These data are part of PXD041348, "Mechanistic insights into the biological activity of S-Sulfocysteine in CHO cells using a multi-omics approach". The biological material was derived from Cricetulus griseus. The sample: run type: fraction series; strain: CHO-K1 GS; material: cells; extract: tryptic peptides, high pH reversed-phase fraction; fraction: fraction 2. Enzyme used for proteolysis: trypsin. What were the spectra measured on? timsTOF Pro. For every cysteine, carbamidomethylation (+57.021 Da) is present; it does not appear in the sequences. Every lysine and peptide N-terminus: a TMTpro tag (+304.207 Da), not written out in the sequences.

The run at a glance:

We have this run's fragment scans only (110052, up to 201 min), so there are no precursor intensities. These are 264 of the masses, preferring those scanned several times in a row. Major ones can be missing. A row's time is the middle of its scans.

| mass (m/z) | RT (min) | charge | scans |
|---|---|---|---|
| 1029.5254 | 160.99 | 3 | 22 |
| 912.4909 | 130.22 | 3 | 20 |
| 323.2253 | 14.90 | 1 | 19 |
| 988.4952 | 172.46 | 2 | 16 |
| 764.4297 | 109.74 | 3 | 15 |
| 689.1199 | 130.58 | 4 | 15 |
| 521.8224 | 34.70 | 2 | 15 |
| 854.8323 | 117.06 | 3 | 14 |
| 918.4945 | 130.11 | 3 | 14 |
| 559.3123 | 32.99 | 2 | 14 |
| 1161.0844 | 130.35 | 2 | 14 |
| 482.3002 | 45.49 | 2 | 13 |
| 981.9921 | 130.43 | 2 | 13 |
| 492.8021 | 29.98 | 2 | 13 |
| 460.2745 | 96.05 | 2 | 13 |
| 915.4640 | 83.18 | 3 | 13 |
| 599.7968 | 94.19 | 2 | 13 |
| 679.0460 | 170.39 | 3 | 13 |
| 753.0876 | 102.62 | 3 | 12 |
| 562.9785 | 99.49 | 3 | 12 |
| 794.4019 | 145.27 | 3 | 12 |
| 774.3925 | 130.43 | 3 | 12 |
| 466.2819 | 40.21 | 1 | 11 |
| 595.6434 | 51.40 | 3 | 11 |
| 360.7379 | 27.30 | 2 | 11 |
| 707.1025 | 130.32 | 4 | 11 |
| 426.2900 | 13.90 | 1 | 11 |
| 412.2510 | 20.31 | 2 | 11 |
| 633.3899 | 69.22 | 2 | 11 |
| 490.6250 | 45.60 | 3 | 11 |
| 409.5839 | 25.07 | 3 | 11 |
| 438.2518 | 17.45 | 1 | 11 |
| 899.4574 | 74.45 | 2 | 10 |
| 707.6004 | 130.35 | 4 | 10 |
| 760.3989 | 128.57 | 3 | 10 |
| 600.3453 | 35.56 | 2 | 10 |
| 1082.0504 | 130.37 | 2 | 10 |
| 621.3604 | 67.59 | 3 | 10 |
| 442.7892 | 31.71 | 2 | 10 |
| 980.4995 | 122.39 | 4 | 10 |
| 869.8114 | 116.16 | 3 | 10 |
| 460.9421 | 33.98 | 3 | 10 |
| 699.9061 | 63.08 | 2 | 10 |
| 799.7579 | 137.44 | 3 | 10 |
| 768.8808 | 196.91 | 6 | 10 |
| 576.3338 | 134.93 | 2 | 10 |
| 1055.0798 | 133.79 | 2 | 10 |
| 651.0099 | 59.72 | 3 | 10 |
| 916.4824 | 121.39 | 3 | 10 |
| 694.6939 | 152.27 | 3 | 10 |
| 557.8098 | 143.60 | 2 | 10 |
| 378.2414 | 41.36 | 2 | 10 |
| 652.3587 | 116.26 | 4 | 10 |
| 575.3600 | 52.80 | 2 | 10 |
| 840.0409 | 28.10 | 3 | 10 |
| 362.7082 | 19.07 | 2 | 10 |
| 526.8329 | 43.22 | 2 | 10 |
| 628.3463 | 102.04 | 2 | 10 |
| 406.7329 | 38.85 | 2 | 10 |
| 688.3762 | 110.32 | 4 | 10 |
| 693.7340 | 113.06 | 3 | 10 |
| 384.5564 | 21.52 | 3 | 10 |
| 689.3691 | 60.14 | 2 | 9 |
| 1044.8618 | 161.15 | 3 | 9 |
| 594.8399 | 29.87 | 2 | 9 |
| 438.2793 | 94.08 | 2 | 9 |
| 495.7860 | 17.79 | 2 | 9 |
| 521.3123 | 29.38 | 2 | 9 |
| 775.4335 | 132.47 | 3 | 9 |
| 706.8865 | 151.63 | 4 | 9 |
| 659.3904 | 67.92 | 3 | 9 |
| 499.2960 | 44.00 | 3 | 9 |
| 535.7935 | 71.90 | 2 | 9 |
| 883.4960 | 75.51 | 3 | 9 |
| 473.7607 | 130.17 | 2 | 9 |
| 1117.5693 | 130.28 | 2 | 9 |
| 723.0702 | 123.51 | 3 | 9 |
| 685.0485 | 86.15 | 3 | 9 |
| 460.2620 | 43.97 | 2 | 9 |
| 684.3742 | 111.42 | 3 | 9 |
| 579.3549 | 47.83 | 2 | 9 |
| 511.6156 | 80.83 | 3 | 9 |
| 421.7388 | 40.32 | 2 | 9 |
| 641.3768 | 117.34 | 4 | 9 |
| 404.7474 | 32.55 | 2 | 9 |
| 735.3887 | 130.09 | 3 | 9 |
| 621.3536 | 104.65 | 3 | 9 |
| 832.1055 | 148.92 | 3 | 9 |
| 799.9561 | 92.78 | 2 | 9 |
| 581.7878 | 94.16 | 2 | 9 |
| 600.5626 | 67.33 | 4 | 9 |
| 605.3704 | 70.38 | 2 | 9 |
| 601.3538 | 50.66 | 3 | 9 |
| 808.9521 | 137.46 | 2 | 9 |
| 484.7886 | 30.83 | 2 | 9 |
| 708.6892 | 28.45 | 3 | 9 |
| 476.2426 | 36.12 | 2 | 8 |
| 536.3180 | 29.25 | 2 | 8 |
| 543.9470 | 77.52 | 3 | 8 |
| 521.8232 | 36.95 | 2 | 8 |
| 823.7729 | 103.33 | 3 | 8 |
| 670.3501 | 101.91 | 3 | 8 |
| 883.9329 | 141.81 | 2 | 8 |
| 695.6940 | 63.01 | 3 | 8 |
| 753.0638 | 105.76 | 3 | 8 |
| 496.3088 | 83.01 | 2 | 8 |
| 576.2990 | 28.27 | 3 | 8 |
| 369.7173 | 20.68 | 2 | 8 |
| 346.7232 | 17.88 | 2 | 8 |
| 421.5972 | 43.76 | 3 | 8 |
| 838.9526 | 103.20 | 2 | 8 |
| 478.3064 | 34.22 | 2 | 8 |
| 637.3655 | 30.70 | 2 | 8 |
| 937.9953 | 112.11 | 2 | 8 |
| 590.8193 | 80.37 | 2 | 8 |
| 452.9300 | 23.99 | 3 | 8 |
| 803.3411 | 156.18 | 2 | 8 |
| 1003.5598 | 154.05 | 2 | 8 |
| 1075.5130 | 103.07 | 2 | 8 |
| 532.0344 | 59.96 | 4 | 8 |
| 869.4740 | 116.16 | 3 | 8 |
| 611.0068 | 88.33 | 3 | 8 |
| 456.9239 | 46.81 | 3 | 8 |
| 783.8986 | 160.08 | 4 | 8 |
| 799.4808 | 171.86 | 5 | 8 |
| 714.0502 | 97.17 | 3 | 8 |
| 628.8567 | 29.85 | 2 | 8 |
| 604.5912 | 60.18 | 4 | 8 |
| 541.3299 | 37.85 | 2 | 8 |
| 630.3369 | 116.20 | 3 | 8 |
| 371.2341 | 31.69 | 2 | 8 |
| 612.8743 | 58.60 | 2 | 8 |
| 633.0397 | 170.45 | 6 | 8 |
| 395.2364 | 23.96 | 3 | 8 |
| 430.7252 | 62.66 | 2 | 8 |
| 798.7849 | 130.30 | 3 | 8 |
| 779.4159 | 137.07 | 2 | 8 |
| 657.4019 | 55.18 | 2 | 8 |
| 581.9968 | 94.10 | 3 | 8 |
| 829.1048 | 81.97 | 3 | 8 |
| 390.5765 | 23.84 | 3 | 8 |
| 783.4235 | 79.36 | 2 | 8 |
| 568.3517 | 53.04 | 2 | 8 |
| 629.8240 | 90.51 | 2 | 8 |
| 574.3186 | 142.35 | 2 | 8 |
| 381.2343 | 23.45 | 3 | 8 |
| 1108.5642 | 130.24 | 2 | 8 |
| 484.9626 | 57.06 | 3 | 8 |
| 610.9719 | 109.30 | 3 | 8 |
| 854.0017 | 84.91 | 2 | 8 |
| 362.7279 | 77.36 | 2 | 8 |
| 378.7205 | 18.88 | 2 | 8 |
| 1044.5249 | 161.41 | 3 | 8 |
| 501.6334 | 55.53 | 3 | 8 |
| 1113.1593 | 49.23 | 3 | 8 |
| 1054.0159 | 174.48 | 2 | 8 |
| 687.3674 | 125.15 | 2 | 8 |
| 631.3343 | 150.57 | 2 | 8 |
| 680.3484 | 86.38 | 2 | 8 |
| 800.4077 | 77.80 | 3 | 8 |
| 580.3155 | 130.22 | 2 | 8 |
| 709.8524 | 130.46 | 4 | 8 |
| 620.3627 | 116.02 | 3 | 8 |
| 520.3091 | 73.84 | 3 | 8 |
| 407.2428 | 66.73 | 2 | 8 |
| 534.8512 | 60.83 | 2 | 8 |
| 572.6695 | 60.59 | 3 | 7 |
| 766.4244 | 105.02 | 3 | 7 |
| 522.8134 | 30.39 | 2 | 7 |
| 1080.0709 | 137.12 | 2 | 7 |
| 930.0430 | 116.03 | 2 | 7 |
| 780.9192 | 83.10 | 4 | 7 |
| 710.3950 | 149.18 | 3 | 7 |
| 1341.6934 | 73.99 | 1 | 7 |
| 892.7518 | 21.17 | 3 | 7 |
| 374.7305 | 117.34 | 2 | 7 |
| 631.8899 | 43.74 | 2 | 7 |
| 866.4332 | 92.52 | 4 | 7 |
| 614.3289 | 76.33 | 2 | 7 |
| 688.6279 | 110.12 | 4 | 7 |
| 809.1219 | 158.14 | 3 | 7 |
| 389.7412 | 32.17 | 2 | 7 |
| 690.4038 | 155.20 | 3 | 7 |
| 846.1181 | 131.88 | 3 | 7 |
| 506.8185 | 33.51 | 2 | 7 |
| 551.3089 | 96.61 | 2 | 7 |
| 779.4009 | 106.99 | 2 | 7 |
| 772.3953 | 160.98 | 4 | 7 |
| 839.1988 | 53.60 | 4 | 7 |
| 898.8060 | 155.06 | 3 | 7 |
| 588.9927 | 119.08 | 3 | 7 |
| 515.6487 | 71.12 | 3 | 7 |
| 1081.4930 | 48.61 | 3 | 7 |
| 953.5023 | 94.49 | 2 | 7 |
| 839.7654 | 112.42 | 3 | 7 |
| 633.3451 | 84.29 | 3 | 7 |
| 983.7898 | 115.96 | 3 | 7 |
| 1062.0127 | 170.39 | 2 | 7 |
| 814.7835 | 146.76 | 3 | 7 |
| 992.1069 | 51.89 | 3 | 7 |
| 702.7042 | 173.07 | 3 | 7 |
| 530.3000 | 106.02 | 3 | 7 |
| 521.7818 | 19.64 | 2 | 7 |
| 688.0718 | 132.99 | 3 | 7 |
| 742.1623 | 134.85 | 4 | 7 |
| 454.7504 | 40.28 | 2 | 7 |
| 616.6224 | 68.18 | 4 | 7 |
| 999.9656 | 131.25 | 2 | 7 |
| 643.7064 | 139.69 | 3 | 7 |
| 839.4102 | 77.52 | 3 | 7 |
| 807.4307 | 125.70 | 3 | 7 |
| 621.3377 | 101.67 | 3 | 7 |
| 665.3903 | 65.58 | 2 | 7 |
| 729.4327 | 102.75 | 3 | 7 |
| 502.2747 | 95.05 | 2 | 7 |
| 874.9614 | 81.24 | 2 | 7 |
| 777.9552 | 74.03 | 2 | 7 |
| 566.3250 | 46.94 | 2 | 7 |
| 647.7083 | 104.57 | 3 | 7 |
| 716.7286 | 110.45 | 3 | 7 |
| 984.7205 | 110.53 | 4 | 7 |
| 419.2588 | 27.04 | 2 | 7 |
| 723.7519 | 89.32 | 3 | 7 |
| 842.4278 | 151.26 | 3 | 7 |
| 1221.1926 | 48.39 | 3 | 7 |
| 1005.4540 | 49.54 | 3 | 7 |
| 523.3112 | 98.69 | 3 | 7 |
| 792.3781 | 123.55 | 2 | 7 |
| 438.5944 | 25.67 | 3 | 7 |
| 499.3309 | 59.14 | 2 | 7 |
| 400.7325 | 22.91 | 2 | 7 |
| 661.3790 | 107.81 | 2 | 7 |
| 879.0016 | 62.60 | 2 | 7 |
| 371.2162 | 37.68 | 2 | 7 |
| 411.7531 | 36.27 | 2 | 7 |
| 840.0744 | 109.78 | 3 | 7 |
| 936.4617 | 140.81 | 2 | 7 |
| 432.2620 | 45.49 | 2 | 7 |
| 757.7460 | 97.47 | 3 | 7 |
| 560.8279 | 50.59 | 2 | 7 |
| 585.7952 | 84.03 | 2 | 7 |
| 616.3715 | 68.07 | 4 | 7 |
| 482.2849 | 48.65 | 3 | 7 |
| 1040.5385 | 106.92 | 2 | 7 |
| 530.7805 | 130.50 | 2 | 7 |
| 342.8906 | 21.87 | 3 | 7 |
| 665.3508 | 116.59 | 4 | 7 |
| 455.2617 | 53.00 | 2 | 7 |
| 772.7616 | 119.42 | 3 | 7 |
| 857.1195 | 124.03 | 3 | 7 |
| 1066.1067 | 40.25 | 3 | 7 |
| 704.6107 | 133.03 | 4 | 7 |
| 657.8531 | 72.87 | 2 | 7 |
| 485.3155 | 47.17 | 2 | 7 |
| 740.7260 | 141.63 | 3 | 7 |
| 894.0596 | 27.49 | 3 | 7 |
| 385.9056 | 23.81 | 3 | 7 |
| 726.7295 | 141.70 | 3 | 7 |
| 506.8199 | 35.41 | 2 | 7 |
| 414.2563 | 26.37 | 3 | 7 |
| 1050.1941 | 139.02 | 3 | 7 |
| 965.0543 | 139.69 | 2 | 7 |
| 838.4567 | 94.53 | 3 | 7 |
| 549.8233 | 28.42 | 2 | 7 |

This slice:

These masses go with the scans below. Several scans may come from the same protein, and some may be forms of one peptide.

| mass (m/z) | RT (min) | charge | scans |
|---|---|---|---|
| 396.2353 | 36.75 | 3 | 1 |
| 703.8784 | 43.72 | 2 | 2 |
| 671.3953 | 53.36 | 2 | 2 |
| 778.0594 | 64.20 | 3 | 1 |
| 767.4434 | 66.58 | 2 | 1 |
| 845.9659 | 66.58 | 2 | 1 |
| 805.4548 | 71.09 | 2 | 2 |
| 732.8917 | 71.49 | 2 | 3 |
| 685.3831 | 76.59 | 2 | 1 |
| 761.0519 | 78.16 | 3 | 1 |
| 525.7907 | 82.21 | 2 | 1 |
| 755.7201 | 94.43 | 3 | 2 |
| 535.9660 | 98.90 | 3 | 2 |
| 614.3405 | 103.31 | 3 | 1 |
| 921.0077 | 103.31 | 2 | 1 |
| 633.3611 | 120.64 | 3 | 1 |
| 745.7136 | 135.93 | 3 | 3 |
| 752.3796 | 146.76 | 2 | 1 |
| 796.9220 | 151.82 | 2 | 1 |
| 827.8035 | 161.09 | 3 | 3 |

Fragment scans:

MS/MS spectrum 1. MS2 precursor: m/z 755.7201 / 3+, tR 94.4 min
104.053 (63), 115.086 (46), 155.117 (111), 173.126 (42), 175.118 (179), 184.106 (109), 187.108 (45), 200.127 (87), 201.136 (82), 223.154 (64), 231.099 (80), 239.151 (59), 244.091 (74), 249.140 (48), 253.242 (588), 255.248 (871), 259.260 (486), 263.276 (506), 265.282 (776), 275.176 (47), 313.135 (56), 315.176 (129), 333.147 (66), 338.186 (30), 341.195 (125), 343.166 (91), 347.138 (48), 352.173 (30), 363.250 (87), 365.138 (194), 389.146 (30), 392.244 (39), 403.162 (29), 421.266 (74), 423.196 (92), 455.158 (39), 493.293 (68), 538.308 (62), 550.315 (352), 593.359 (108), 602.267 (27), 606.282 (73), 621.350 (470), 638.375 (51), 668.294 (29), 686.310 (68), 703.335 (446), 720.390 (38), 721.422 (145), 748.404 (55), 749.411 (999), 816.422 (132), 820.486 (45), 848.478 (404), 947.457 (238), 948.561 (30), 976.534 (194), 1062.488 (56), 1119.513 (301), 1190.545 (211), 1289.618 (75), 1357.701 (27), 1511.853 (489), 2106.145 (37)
Matches:
1) STGAQVQVAGDMLPNSTER (near certain)
Fragment matches: 104.053: immonium M, 175.118: y1, 231.099: internal TE, 244.091: internal AGD, 343.166: y6-H2O^2+, 352.173: y6^2+, 392.244: b1, 493.293: b2, 550.315: b3, 593.359: a4, 606.282: y5, 621.350: b4, 686.310: y6-NH3, 703.335: y6, 749.411: b5, 816.422: y7, 820.486: a6, 848.478: b6, 947.457: y8, 976.534: b7, 1062.488: y9, 1119.513: y10, 1190.545: y11, 1289.618: y12

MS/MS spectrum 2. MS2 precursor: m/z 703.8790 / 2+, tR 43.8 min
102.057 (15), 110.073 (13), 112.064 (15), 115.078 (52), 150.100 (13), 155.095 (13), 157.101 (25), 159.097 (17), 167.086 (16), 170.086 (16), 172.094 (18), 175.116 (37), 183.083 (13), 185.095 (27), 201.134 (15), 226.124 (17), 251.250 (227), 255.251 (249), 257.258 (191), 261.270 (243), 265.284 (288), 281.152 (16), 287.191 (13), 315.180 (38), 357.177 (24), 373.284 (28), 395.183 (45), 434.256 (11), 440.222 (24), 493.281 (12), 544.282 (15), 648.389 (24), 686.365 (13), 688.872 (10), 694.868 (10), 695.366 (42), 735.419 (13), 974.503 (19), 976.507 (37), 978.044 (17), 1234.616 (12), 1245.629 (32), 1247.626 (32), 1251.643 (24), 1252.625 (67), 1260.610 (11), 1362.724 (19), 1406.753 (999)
Matches:
1) ETLSQSPQGR (likely)
Fragment matches: 175.116: y1, 434.256: b1, 440.222: y4-NH3, 544.282: y5, 648.389: b3, 694.868: p-H2O^2+, 695.366: p-NH3^2+, 735.419: b4, 1406.753: p

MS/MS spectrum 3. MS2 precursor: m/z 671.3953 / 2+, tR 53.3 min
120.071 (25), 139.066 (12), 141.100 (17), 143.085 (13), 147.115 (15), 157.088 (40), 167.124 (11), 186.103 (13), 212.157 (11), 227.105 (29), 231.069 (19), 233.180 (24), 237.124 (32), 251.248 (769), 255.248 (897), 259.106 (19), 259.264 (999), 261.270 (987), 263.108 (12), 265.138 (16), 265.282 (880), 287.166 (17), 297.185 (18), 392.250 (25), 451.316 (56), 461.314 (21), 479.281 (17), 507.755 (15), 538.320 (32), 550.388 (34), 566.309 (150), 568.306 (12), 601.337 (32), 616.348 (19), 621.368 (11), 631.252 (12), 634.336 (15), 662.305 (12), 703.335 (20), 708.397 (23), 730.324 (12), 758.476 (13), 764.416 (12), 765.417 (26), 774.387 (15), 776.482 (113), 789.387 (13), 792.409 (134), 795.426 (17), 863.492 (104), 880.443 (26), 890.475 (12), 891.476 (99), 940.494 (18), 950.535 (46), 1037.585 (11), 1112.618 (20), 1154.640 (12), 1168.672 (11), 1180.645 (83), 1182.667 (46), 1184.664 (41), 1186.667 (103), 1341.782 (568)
Matches:
1) SSSPEVK (toss-up)
Fragment matches: 392.250: b1, 451.316: y1, 479.281: b2, 538.320: a3, 550.388: y2, 566.309: b3, 758.476: y4-H2O, 764.416: a5, 774.387: b5-H2O, 776.482: y4, 792.409: b5, 891.476: b6, 950.535: y6, 1341.782: p

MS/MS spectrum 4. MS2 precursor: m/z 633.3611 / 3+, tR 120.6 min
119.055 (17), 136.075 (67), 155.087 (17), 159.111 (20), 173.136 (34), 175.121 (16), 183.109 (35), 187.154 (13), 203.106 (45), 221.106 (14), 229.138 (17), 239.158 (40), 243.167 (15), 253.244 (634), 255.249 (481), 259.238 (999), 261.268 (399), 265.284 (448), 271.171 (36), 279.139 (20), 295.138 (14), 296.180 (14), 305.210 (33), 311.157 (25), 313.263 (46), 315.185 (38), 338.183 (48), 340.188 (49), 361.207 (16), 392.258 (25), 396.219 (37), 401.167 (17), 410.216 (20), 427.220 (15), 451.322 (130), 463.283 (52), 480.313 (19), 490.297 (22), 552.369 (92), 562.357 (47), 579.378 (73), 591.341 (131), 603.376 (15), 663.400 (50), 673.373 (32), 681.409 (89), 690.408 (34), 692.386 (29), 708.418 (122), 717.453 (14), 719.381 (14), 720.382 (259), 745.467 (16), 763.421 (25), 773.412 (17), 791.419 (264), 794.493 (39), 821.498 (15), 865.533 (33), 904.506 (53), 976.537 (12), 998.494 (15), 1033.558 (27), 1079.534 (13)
Matches:
1) SAQEALEAIETK (near certain)
Fragment matches: 451.322: y1, 463.283: b2, 552.369: y2, 591.341: b3, 663.400: y3-H2O, 681.409: y3, 692.386: a4, 720.382: b4, 763.421: a5, 773.412: b5-H2O, 791.419: b5, 794.493: y4, 865.533: y5, 904.506: b6, 1033.558: b7

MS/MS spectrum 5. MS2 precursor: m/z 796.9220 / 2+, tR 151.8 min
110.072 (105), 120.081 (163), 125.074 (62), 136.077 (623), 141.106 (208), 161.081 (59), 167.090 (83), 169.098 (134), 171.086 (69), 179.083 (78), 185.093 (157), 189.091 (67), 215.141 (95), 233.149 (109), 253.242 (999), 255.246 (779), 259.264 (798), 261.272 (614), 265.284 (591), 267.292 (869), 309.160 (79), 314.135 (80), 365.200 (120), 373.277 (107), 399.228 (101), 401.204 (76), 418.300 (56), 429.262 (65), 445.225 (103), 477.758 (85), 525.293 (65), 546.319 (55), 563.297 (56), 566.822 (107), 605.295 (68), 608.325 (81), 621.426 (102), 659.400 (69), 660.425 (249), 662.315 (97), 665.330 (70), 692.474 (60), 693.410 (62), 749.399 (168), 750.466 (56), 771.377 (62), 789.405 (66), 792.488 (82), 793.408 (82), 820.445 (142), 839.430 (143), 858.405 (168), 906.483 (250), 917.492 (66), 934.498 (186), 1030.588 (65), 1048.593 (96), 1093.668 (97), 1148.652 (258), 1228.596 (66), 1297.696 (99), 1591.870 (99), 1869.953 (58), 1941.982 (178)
Matches:
1) LEICNLTPDTL (toss-up)
Fragment matches: 215.141: y2-H2O, 233.149: y2, 418.300: b1, 445.225: y4, 660.425: b3, 820.445: b4, 934.498: b5, 1148.652: b7

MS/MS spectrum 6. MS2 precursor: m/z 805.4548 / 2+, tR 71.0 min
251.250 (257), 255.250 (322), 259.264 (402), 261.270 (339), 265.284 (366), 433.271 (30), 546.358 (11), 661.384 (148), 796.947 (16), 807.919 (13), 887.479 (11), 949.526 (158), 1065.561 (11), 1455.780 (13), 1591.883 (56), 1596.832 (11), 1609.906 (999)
Matches:
1) QLDPENTGK (very likely)
Fragment matches: 433.271: b1, 546.358: b2, 661.384: b3, 796.947: p-NH3^2+, 887.479: b5, 949.526: y6, 1609.906: p

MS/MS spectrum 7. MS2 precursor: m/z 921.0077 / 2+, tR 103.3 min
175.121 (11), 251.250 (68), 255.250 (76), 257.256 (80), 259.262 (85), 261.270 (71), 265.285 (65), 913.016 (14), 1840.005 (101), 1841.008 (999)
Matches:
1) YSELSTAQQQLIR (toss-up)
Fragment matches: 175.121: y1, 1841.008: p

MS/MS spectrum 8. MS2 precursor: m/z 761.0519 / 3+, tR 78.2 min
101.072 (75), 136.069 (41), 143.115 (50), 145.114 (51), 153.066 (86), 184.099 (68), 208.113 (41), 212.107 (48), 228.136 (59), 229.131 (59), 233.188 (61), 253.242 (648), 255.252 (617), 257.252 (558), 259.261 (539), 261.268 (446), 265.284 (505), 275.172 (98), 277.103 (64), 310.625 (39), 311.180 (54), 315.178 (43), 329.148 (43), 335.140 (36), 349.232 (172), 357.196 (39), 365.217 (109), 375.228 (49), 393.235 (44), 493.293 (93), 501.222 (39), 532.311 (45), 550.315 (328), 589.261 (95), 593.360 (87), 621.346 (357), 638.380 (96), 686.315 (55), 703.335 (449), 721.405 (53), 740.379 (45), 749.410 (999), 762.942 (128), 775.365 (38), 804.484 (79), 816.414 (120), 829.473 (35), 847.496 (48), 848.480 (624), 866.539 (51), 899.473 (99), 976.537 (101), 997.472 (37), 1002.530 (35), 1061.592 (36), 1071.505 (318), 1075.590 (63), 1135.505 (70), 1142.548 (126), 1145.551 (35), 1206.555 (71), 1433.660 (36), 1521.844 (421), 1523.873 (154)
Relative to scan 1, the neutral mass is about 16.00 Da heavier. Recurring here: scan 1's b2, b3, b4, b5, b6, b7, y6 and y7. Moved by the same mass: that scan's y10 to 1135.505, y11 to 1206.555.
Matches:
1) STGAQVQVAGDM(+15.99)LPNSTER (near certain)
Fragment matches: 101.072: immonium Q, 228.136: internal VAG, 493.293: b2, 532.311: b3-H2O, 550.315: b3, 589.261: y5-NH3, 593.360: a4, 621.346: b4, 686.315: y6-NH3, 703.335: y6, 749.410: b5, 816.414: y7, 848.480: b6, 976.537: b7, 1071.505: y10-CH4SO, 1075.590: b8, 1135.505: y10, 1142.548: y11-CH4SO, 1206.555: y11, 1433.660: y13

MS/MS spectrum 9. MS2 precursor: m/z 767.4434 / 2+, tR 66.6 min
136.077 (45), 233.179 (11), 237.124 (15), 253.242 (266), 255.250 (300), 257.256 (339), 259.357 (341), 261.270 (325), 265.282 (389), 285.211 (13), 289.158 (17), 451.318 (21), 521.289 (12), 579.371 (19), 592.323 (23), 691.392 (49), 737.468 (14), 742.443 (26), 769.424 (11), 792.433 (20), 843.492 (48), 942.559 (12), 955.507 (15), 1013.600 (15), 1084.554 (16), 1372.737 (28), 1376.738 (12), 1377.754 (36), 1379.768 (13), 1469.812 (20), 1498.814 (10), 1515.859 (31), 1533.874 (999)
Matches:
1) SEAVTYQK (very likely)
Fragment matches: 136.077: immonium Y, 451.318: y1, 521.289: b2, 579.371: y2, 592.323: b3, 691.392: b4, 742.443: y3, 792.433: b5, 843.492: y4, 942.559: y5, 955.507: b6, 1013.600: y6, 1533.874: p

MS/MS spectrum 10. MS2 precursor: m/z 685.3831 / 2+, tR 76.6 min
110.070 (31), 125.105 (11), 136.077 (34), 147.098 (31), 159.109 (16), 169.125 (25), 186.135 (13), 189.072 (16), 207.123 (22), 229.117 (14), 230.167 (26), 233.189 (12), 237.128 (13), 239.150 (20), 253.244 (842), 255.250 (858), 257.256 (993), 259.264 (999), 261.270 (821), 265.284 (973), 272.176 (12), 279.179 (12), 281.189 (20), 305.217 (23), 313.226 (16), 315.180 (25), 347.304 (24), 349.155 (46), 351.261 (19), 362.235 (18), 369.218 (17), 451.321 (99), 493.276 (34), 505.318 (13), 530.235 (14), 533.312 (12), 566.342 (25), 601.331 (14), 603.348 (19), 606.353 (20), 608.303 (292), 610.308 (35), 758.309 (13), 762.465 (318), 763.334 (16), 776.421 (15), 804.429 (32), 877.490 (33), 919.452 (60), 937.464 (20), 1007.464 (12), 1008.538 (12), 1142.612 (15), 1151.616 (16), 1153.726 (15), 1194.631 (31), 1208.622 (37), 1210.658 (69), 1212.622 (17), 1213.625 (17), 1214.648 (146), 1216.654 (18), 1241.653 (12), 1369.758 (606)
Matches:
1) GMDPVDK (very likely)
Fragment matches: 305.217: tag ion, 362.235: b1, 451.321: y1, 493.276: b2, 566.342: y2, 608.303: b3, 762.465: y4, 804.429: b5, 877.490: y5, 919.452: b6, 1008.538: y6, 1369.758: p

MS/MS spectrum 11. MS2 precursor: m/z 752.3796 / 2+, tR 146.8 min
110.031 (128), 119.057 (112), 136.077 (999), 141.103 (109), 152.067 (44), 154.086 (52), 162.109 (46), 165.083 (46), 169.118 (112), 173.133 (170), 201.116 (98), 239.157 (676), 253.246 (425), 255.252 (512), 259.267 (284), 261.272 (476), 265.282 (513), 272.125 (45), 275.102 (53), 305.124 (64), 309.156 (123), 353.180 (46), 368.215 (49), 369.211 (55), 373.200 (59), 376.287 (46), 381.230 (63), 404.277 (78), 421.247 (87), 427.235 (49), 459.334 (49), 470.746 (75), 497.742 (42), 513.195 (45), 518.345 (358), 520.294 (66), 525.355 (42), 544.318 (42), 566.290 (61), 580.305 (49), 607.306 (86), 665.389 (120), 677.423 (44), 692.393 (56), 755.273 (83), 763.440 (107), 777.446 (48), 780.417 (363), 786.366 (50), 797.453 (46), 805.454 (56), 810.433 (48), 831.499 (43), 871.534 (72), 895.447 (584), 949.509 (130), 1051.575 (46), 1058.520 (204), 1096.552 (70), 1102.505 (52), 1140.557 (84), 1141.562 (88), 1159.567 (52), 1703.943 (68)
Matches:
1) VNFDDYTVNL (very likely)
Fragment matches: 136.077: immonium Y, 376.287: a1, 404.277: b1, 665.389: b3, 780.417: b4, 895.447: b5, 1058.520: b6, 1141.562: b7-H2O, 1159.567: b7

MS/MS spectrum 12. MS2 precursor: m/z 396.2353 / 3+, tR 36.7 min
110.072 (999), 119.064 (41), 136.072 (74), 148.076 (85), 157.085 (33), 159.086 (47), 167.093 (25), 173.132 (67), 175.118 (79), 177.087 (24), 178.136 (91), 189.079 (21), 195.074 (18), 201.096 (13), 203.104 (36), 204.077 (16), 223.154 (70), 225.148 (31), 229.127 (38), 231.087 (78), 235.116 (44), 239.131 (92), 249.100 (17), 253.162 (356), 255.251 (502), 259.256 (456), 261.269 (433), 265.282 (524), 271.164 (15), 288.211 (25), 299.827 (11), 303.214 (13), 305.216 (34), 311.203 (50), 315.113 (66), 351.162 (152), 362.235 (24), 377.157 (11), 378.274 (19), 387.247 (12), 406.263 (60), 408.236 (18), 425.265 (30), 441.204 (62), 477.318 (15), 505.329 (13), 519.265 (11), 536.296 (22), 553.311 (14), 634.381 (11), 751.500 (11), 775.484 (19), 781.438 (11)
Matches:
1) TVEQHLR (very likely)
Fragment matches: 110.072: immonium H, 175.118: y1, 305.216: tag ion, 378.274: a1, 406.263: b1, 408.236: y3-NH3, 425.265: y3, 505.329: b2, 536.296: y4-NH3, 553.311: y4, 634.381: b3, 781.438: y6

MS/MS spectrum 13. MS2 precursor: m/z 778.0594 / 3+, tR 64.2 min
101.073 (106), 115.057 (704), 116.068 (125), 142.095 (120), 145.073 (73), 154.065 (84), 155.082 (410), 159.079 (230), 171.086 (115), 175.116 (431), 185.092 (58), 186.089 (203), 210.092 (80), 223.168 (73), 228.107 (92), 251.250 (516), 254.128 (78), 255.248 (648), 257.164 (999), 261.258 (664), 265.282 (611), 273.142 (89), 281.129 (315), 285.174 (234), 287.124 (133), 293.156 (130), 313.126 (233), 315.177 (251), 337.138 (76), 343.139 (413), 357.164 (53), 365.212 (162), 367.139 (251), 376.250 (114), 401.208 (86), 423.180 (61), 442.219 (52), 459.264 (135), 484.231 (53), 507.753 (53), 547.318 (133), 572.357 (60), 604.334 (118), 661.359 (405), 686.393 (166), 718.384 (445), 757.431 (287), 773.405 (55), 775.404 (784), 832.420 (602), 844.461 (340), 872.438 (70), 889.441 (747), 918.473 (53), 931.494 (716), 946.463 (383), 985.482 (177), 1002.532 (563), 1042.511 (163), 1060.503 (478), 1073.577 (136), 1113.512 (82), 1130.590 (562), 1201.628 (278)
Matches:
1) AGGGGGGGGGGGGAAGAASSANLNAVR (near certain)
Fragment matches: 175.116: y1, 186.089: internal AN, 257.164: y2-NH3, 376.250: b1, 459.264: y4, 547.318: b4, 572.357: y5, 604.334: b5, 661.359: b6, 686.393: y6, 718.384: b7, 757.431: y7, 775.404: b8, 832.420: b9, 844.461: y8, 889.441: b10, 918.473: a11, 931.494: y9, 946.463: b11, 985.482: b12-H2O, 1002.532: y10, 1042.511: b13-H2O, 1060.503: b13, 1073.577: y11, 1130.590: y12, 1201.628: y13

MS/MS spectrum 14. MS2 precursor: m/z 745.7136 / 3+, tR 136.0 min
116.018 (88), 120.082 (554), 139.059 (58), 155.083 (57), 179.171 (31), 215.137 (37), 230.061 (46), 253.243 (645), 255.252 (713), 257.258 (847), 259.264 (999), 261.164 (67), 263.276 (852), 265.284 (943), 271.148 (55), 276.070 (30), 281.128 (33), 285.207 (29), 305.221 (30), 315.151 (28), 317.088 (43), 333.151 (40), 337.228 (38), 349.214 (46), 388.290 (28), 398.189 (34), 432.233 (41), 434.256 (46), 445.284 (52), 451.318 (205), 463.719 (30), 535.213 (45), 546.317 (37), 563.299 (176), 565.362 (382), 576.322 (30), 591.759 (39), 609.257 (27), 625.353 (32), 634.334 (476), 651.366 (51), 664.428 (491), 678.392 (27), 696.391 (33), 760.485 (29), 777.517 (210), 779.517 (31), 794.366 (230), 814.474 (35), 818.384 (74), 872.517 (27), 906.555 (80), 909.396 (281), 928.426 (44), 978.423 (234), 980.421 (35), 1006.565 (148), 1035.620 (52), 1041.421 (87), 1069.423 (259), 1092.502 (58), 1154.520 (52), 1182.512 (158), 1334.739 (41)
Matches:
1) EEACDCLFEIVNK (near certain)
Fragment matches: 120.082: immonium F, 434.256: b1, 451.318: y1, 563.299: b2, 565.362: y2, 634.334: b3, 664.428: y3, 760.485: y4-NH3, 777.517: y4, 794.366: b4, 906.555: y5, 909.396: b5, 1035.620: y6-H2O, 1041.421: a6, 1069.423: b6, 1182.512: b7

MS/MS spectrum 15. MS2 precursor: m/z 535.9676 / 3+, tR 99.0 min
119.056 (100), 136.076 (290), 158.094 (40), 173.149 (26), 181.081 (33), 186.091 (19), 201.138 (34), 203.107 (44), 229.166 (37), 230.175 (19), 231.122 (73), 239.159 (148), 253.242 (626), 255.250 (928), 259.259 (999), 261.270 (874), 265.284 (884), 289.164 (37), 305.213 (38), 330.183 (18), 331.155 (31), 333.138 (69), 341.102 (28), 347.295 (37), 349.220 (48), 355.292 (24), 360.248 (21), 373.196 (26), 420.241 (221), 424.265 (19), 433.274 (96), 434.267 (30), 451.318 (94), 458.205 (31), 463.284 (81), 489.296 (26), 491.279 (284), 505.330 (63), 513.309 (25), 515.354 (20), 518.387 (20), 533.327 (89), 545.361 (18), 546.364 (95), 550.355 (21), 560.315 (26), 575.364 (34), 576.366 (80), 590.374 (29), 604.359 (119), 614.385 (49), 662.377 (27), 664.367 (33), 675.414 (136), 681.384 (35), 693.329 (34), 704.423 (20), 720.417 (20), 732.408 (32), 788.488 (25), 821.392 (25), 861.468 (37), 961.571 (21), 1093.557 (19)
Matches:
1) DALQEMYK (near certain)
Fragment matches: 136.076: immonium Y, 305.213: tag ion, 420.241: b1, 451.318: y1, 463.284: a2, 491.279: b2, 576.366: a3, 604.359: b3, 614.385: y2, 704.423: a4, 732.408: b4, 861.468: b5

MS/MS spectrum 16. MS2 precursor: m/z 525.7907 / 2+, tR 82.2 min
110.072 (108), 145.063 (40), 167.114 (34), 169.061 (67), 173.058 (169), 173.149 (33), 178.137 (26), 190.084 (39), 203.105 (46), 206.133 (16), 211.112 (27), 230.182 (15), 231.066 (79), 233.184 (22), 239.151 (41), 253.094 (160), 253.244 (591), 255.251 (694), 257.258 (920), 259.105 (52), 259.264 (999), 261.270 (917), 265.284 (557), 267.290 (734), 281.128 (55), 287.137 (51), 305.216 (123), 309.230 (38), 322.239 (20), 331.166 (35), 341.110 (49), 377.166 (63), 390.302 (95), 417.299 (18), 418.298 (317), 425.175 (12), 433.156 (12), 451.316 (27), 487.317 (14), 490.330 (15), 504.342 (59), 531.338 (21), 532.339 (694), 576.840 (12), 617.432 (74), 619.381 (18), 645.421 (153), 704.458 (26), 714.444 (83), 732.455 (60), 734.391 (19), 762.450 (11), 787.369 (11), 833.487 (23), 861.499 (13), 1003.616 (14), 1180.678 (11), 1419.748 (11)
Matches:
1) INISEGN (very likely)
Fragment matches: 173.058: y2-NH3, 190.084: y2, 305.216: tag ion, 390.302: a1, 418.298: b1, 504.342: a2, 532.339: b2, 617.432: a3, 645.421: b3, 704.458: a4, 714.444: b4-H2O, 732.455: b4, 861.499: b5

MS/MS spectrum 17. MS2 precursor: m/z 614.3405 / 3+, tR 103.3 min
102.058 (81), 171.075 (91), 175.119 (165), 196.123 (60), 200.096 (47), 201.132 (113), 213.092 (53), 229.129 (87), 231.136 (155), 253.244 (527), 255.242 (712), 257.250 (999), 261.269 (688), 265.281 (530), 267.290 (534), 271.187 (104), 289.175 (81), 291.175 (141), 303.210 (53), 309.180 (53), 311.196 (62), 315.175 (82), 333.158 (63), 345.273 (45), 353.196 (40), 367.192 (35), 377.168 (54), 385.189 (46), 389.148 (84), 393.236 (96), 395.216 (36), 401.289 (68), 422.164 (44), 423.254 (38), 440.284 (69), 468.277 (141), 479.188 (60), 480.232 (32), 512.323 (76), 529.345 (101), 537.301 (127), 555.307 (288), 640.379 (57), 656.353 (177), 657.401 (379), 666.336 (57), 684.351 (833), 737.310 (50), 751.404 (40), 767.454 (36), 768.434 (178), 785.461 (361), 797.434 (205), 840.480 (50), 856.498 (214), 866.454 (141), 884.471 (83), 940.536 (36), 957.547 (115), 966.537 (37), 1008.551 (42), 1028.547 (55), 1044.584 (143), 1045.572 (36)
Matches:
1) YSELSTAQQQLIR (near certain)
Fragment matches: 175.119: y1, 393.236: y6^2+, 401.289: y3, 440.284: a1, 468.277: b1, 512.323: y4-NH3, 529.345: y4, 537.301: b2-H2O, 555.307: b2, 640.379: y5-NH3, 656.353: a3, 657.401: y5, 666.336: b3-H2O, 684.351: b3, 768.434: y6-NH3, 785.461: y6, 797.434: b4, 856.498: y7, 866.454: b5-H2O, 884.471: b5, 957.547: y8, 1044.584: y9

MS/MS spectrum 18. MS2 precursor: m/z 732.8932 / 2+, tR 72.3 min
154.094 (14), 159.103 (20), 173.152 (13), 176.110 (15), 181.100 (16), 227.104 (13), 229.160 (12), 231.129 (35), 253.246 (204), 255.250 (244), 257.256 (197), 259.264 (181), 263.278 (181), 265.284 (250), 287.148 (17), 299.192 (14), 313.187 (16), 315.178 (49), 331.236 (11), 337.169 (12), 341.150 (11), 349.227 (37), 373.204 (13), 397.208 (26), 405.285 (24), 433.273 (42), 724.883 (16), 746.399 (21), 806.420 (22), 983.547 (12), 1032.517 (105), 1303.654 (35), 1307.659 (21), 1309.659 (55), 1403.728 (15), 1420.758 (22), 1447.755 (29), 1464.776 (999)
Matches:
1) QPESVVNTMR (likely)
Fragment matches: 405.285: a1, 433.273: b1, 746.399: b4, 806.420: y7, 1032.517: y9, 1464.776: p

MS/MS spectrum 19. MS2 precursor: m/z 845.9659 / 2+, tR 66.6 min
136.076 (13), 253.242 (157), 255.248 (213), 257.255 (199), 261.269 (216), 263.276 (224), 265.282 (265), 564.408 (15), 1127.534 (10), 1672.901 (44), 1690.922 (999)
Matches:
1) GSSYGNQELK (toss-up)
Fragment matches: 136.076: immonium Y, 564.408: y2, 1127.534: b8, 1690.922: p

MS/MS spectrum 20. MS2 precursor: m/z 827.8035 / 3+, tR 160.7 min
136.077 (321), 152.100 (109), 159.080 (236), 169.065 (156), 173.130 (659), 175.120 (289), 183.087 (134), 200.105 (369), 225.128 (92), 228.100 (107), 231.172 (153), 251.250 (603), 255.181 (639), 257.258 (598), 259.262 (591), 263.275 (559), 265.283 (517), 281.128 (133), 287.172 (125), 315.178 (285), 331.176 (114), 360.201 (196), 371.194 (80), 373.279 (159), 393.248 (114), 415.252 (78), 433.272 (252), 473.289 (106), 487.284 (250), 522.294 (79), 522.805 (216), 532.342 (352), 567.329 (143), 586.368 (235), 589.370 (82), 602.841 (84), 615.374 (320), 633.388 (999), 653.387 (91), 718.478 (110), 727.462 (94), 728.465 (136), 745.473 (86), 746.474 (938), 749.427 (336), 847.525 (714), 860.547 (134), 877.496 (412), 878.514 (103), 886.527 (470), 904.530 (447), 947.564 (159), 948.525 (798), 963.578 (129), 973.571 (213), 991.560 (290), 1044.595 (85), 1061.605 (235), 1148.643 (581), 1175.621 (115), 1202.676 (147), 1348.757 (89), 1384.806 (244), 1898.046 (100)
Matches:
1) QVTITGSAASISLAQYLINAR (near certain)
Fragment matches: 136.077: immonium Y, 175.120: y1, 200.105: internal AQ, 360.201: y3, 415.252: internal VTIT, 433.272: b1, 473.289: y4, 522.805: y9-NH3^2+, 532.342: b2, 586.368: y5, 615.374: b3-H2O, 633.388: b3, 718.478: a4, 728.465: b4-H2O, 746.474: b4, 749.427: y6, 847.525: b5, 877.496: y7, 886.527: b6-H2O, 904.530: b6, 948.525: y8, 963.578: a7, 973.571: b7-H2O, 991.560: b7, 1044.595: b8-H2O, 1061.605: y9, 1148.643: y10, 1202.676: b10-H2O, 1348.757: y12

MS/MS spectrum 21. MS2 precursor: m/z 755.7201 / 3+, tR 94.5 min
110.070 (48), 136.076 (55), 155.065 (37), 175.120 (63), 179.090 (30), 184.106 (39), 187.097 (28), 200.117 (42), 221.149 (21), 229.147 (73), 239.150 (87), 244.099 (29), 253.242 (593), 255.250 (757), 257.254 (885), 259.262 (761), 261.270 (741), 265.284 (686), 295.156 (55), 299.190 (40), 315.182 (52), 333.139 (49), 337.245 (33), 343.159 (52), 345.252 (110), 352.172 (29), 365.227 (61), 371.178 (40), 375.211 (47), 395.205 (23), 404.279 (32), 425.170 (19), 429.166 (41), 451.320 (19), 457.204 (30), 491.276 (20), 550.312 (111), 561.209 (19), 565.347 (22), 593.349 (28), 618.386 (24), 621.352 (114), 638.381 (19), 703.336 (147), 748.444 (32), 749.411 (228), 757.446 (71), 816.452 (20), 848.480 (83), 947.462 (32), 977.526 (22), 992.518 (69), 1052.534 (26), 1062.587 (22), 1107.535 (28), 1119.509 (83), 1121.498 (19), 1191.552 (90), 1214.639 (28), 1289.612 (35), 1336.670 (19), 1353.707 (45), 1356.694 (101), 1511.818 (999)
Same precursor as scan 1 and at about the same time. Recurring here: that scan's b5, b6, y1, y6, y6^2+, y8, y10 and y12.
Matches:
1) STGAQVQVAGDMLPNSTER (very likely)
Fragment matches: 175.120: y1, 352.172: y6^2+, 550.312: b3, 621.352: b4, 703.336: y6, 749.411: b5, 848.480: b6, 947.462: y8, 1119.509: y10, 1289.612: y12

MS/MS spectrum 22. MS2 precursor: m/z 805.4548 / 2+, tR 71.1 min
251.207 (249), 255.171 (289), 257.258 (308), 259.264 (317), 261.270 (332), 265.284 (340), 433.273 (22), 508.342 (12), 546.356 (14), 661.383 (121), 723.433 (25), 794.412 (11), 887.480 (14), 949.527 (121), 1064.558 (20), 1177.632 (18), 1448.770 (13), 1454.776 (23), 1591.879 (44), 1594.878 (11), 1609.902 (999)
The same precursor as scan 6 and at about the same time. The peaks in common include scan 6's b1, b2, b3, b5 and y6.
Matches:
1) QLDPENTGK (very likely)
Fragment matches: 433.273: b1, 508.342: y2, 546.356: b2, 661.383: b3, 723.433: y4, 887.480: b5, 949.527: y6, 1064.558: y7, 1177.632: y8, 1609.902: p

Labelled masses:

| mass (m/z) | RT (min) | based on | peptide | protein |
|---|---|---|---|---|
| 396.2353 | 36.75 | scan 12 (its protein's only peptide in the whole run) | TVEQHLR | Zmym2 (rests on one peptide) |
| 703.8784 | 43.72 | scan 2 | ETLSQSPQGR (uncertain) | Pcbp1, if the peptide is right |
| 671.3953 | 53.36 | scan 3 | SSSPEVK (only a guess) | Pcbp1, if the peptide is right |
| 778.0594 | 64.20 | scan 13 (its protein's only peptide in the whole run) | AGGGGGGGGGGGGAAGAASSANLNAVR | Mitotic spindle organizing protein 1 (A0A8C2L8P2) (rests on one peptide) |
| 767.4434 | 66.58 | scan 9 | SEAVTYQK | Capn2 |
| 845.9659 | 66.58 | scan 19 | GSSYGNQELK (uncertain) | Agpat3, if the peptide is right |
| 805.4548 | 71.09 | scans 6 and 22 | QLDPENTGK | Capn2 |
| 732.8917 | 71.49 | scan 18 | QPESVVNTMR (uncertain) | glutamine--fructose-6-phosphate transaminase (isomerizing) (A0A9J7K3R0), if the peptide is right |
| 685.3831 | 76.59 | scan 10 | GMDPVDK | Xpot |
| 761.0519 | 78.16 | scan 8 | STGAQVQVAGDM(+15.99)LPNSTER | Pcbp1 |
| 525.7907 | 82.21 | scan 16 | INISEGN | Pcbp1 |
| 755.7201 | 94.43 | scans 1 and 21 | STGAQVQVAGDMLPNSTER | Pcbp1 |
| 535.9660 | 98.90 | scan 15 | DALQEMYK | Agpat3 |
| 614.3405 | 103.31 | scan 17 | YSELSTAQQQLIR | Xpot |
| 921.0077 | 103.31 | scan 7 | YSELSTAQQQLIR (uncertain) | Xpot, if the peptide is right |
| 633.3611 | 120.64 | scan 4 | SAQEALEAIETK | Xpot |
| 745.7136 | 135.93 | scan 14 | EEACDCLFEIVNK | Xpot |
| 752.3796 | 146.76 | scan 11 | VNFDDYTVNL | glutamine--fructose-6-phosphate transaminase (isomerizing) (A0A9J7K3R0) |
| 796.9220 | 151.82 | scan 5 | LEICNLTPDTL (only a guess) | Capn2, if the peptide is right |
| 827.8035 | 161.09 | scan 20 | QVTITGSAASISLAQYLINAR | Pcbp1 |

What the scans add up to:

- Scans 1, 8, 16, 20 and 21: 3 peptides of Poly(rC)-binding protein 1 (Pcbp1, G3HXL1). These scans cover residues 47-53, 126-144 and 326-346 of its 356 residues. Scans 2 and 3 may belong here too.
- Scans 4, 10, 14 and 17: 4 peptides of Exportin-T (Xpot, G3H9J8). These scans cover residues 68-80, 241-260 and 317-328 of its 962 residues. Scan 7 may belong here too.
- Scans 6, 9 and 22: 2 peptides of Calpain-2 catalytic subunit (Capn2, A0A8C2N0P3). These scans cover residues 250-257 and 676-684 of its 705 residues. Scan 5 may belong here too.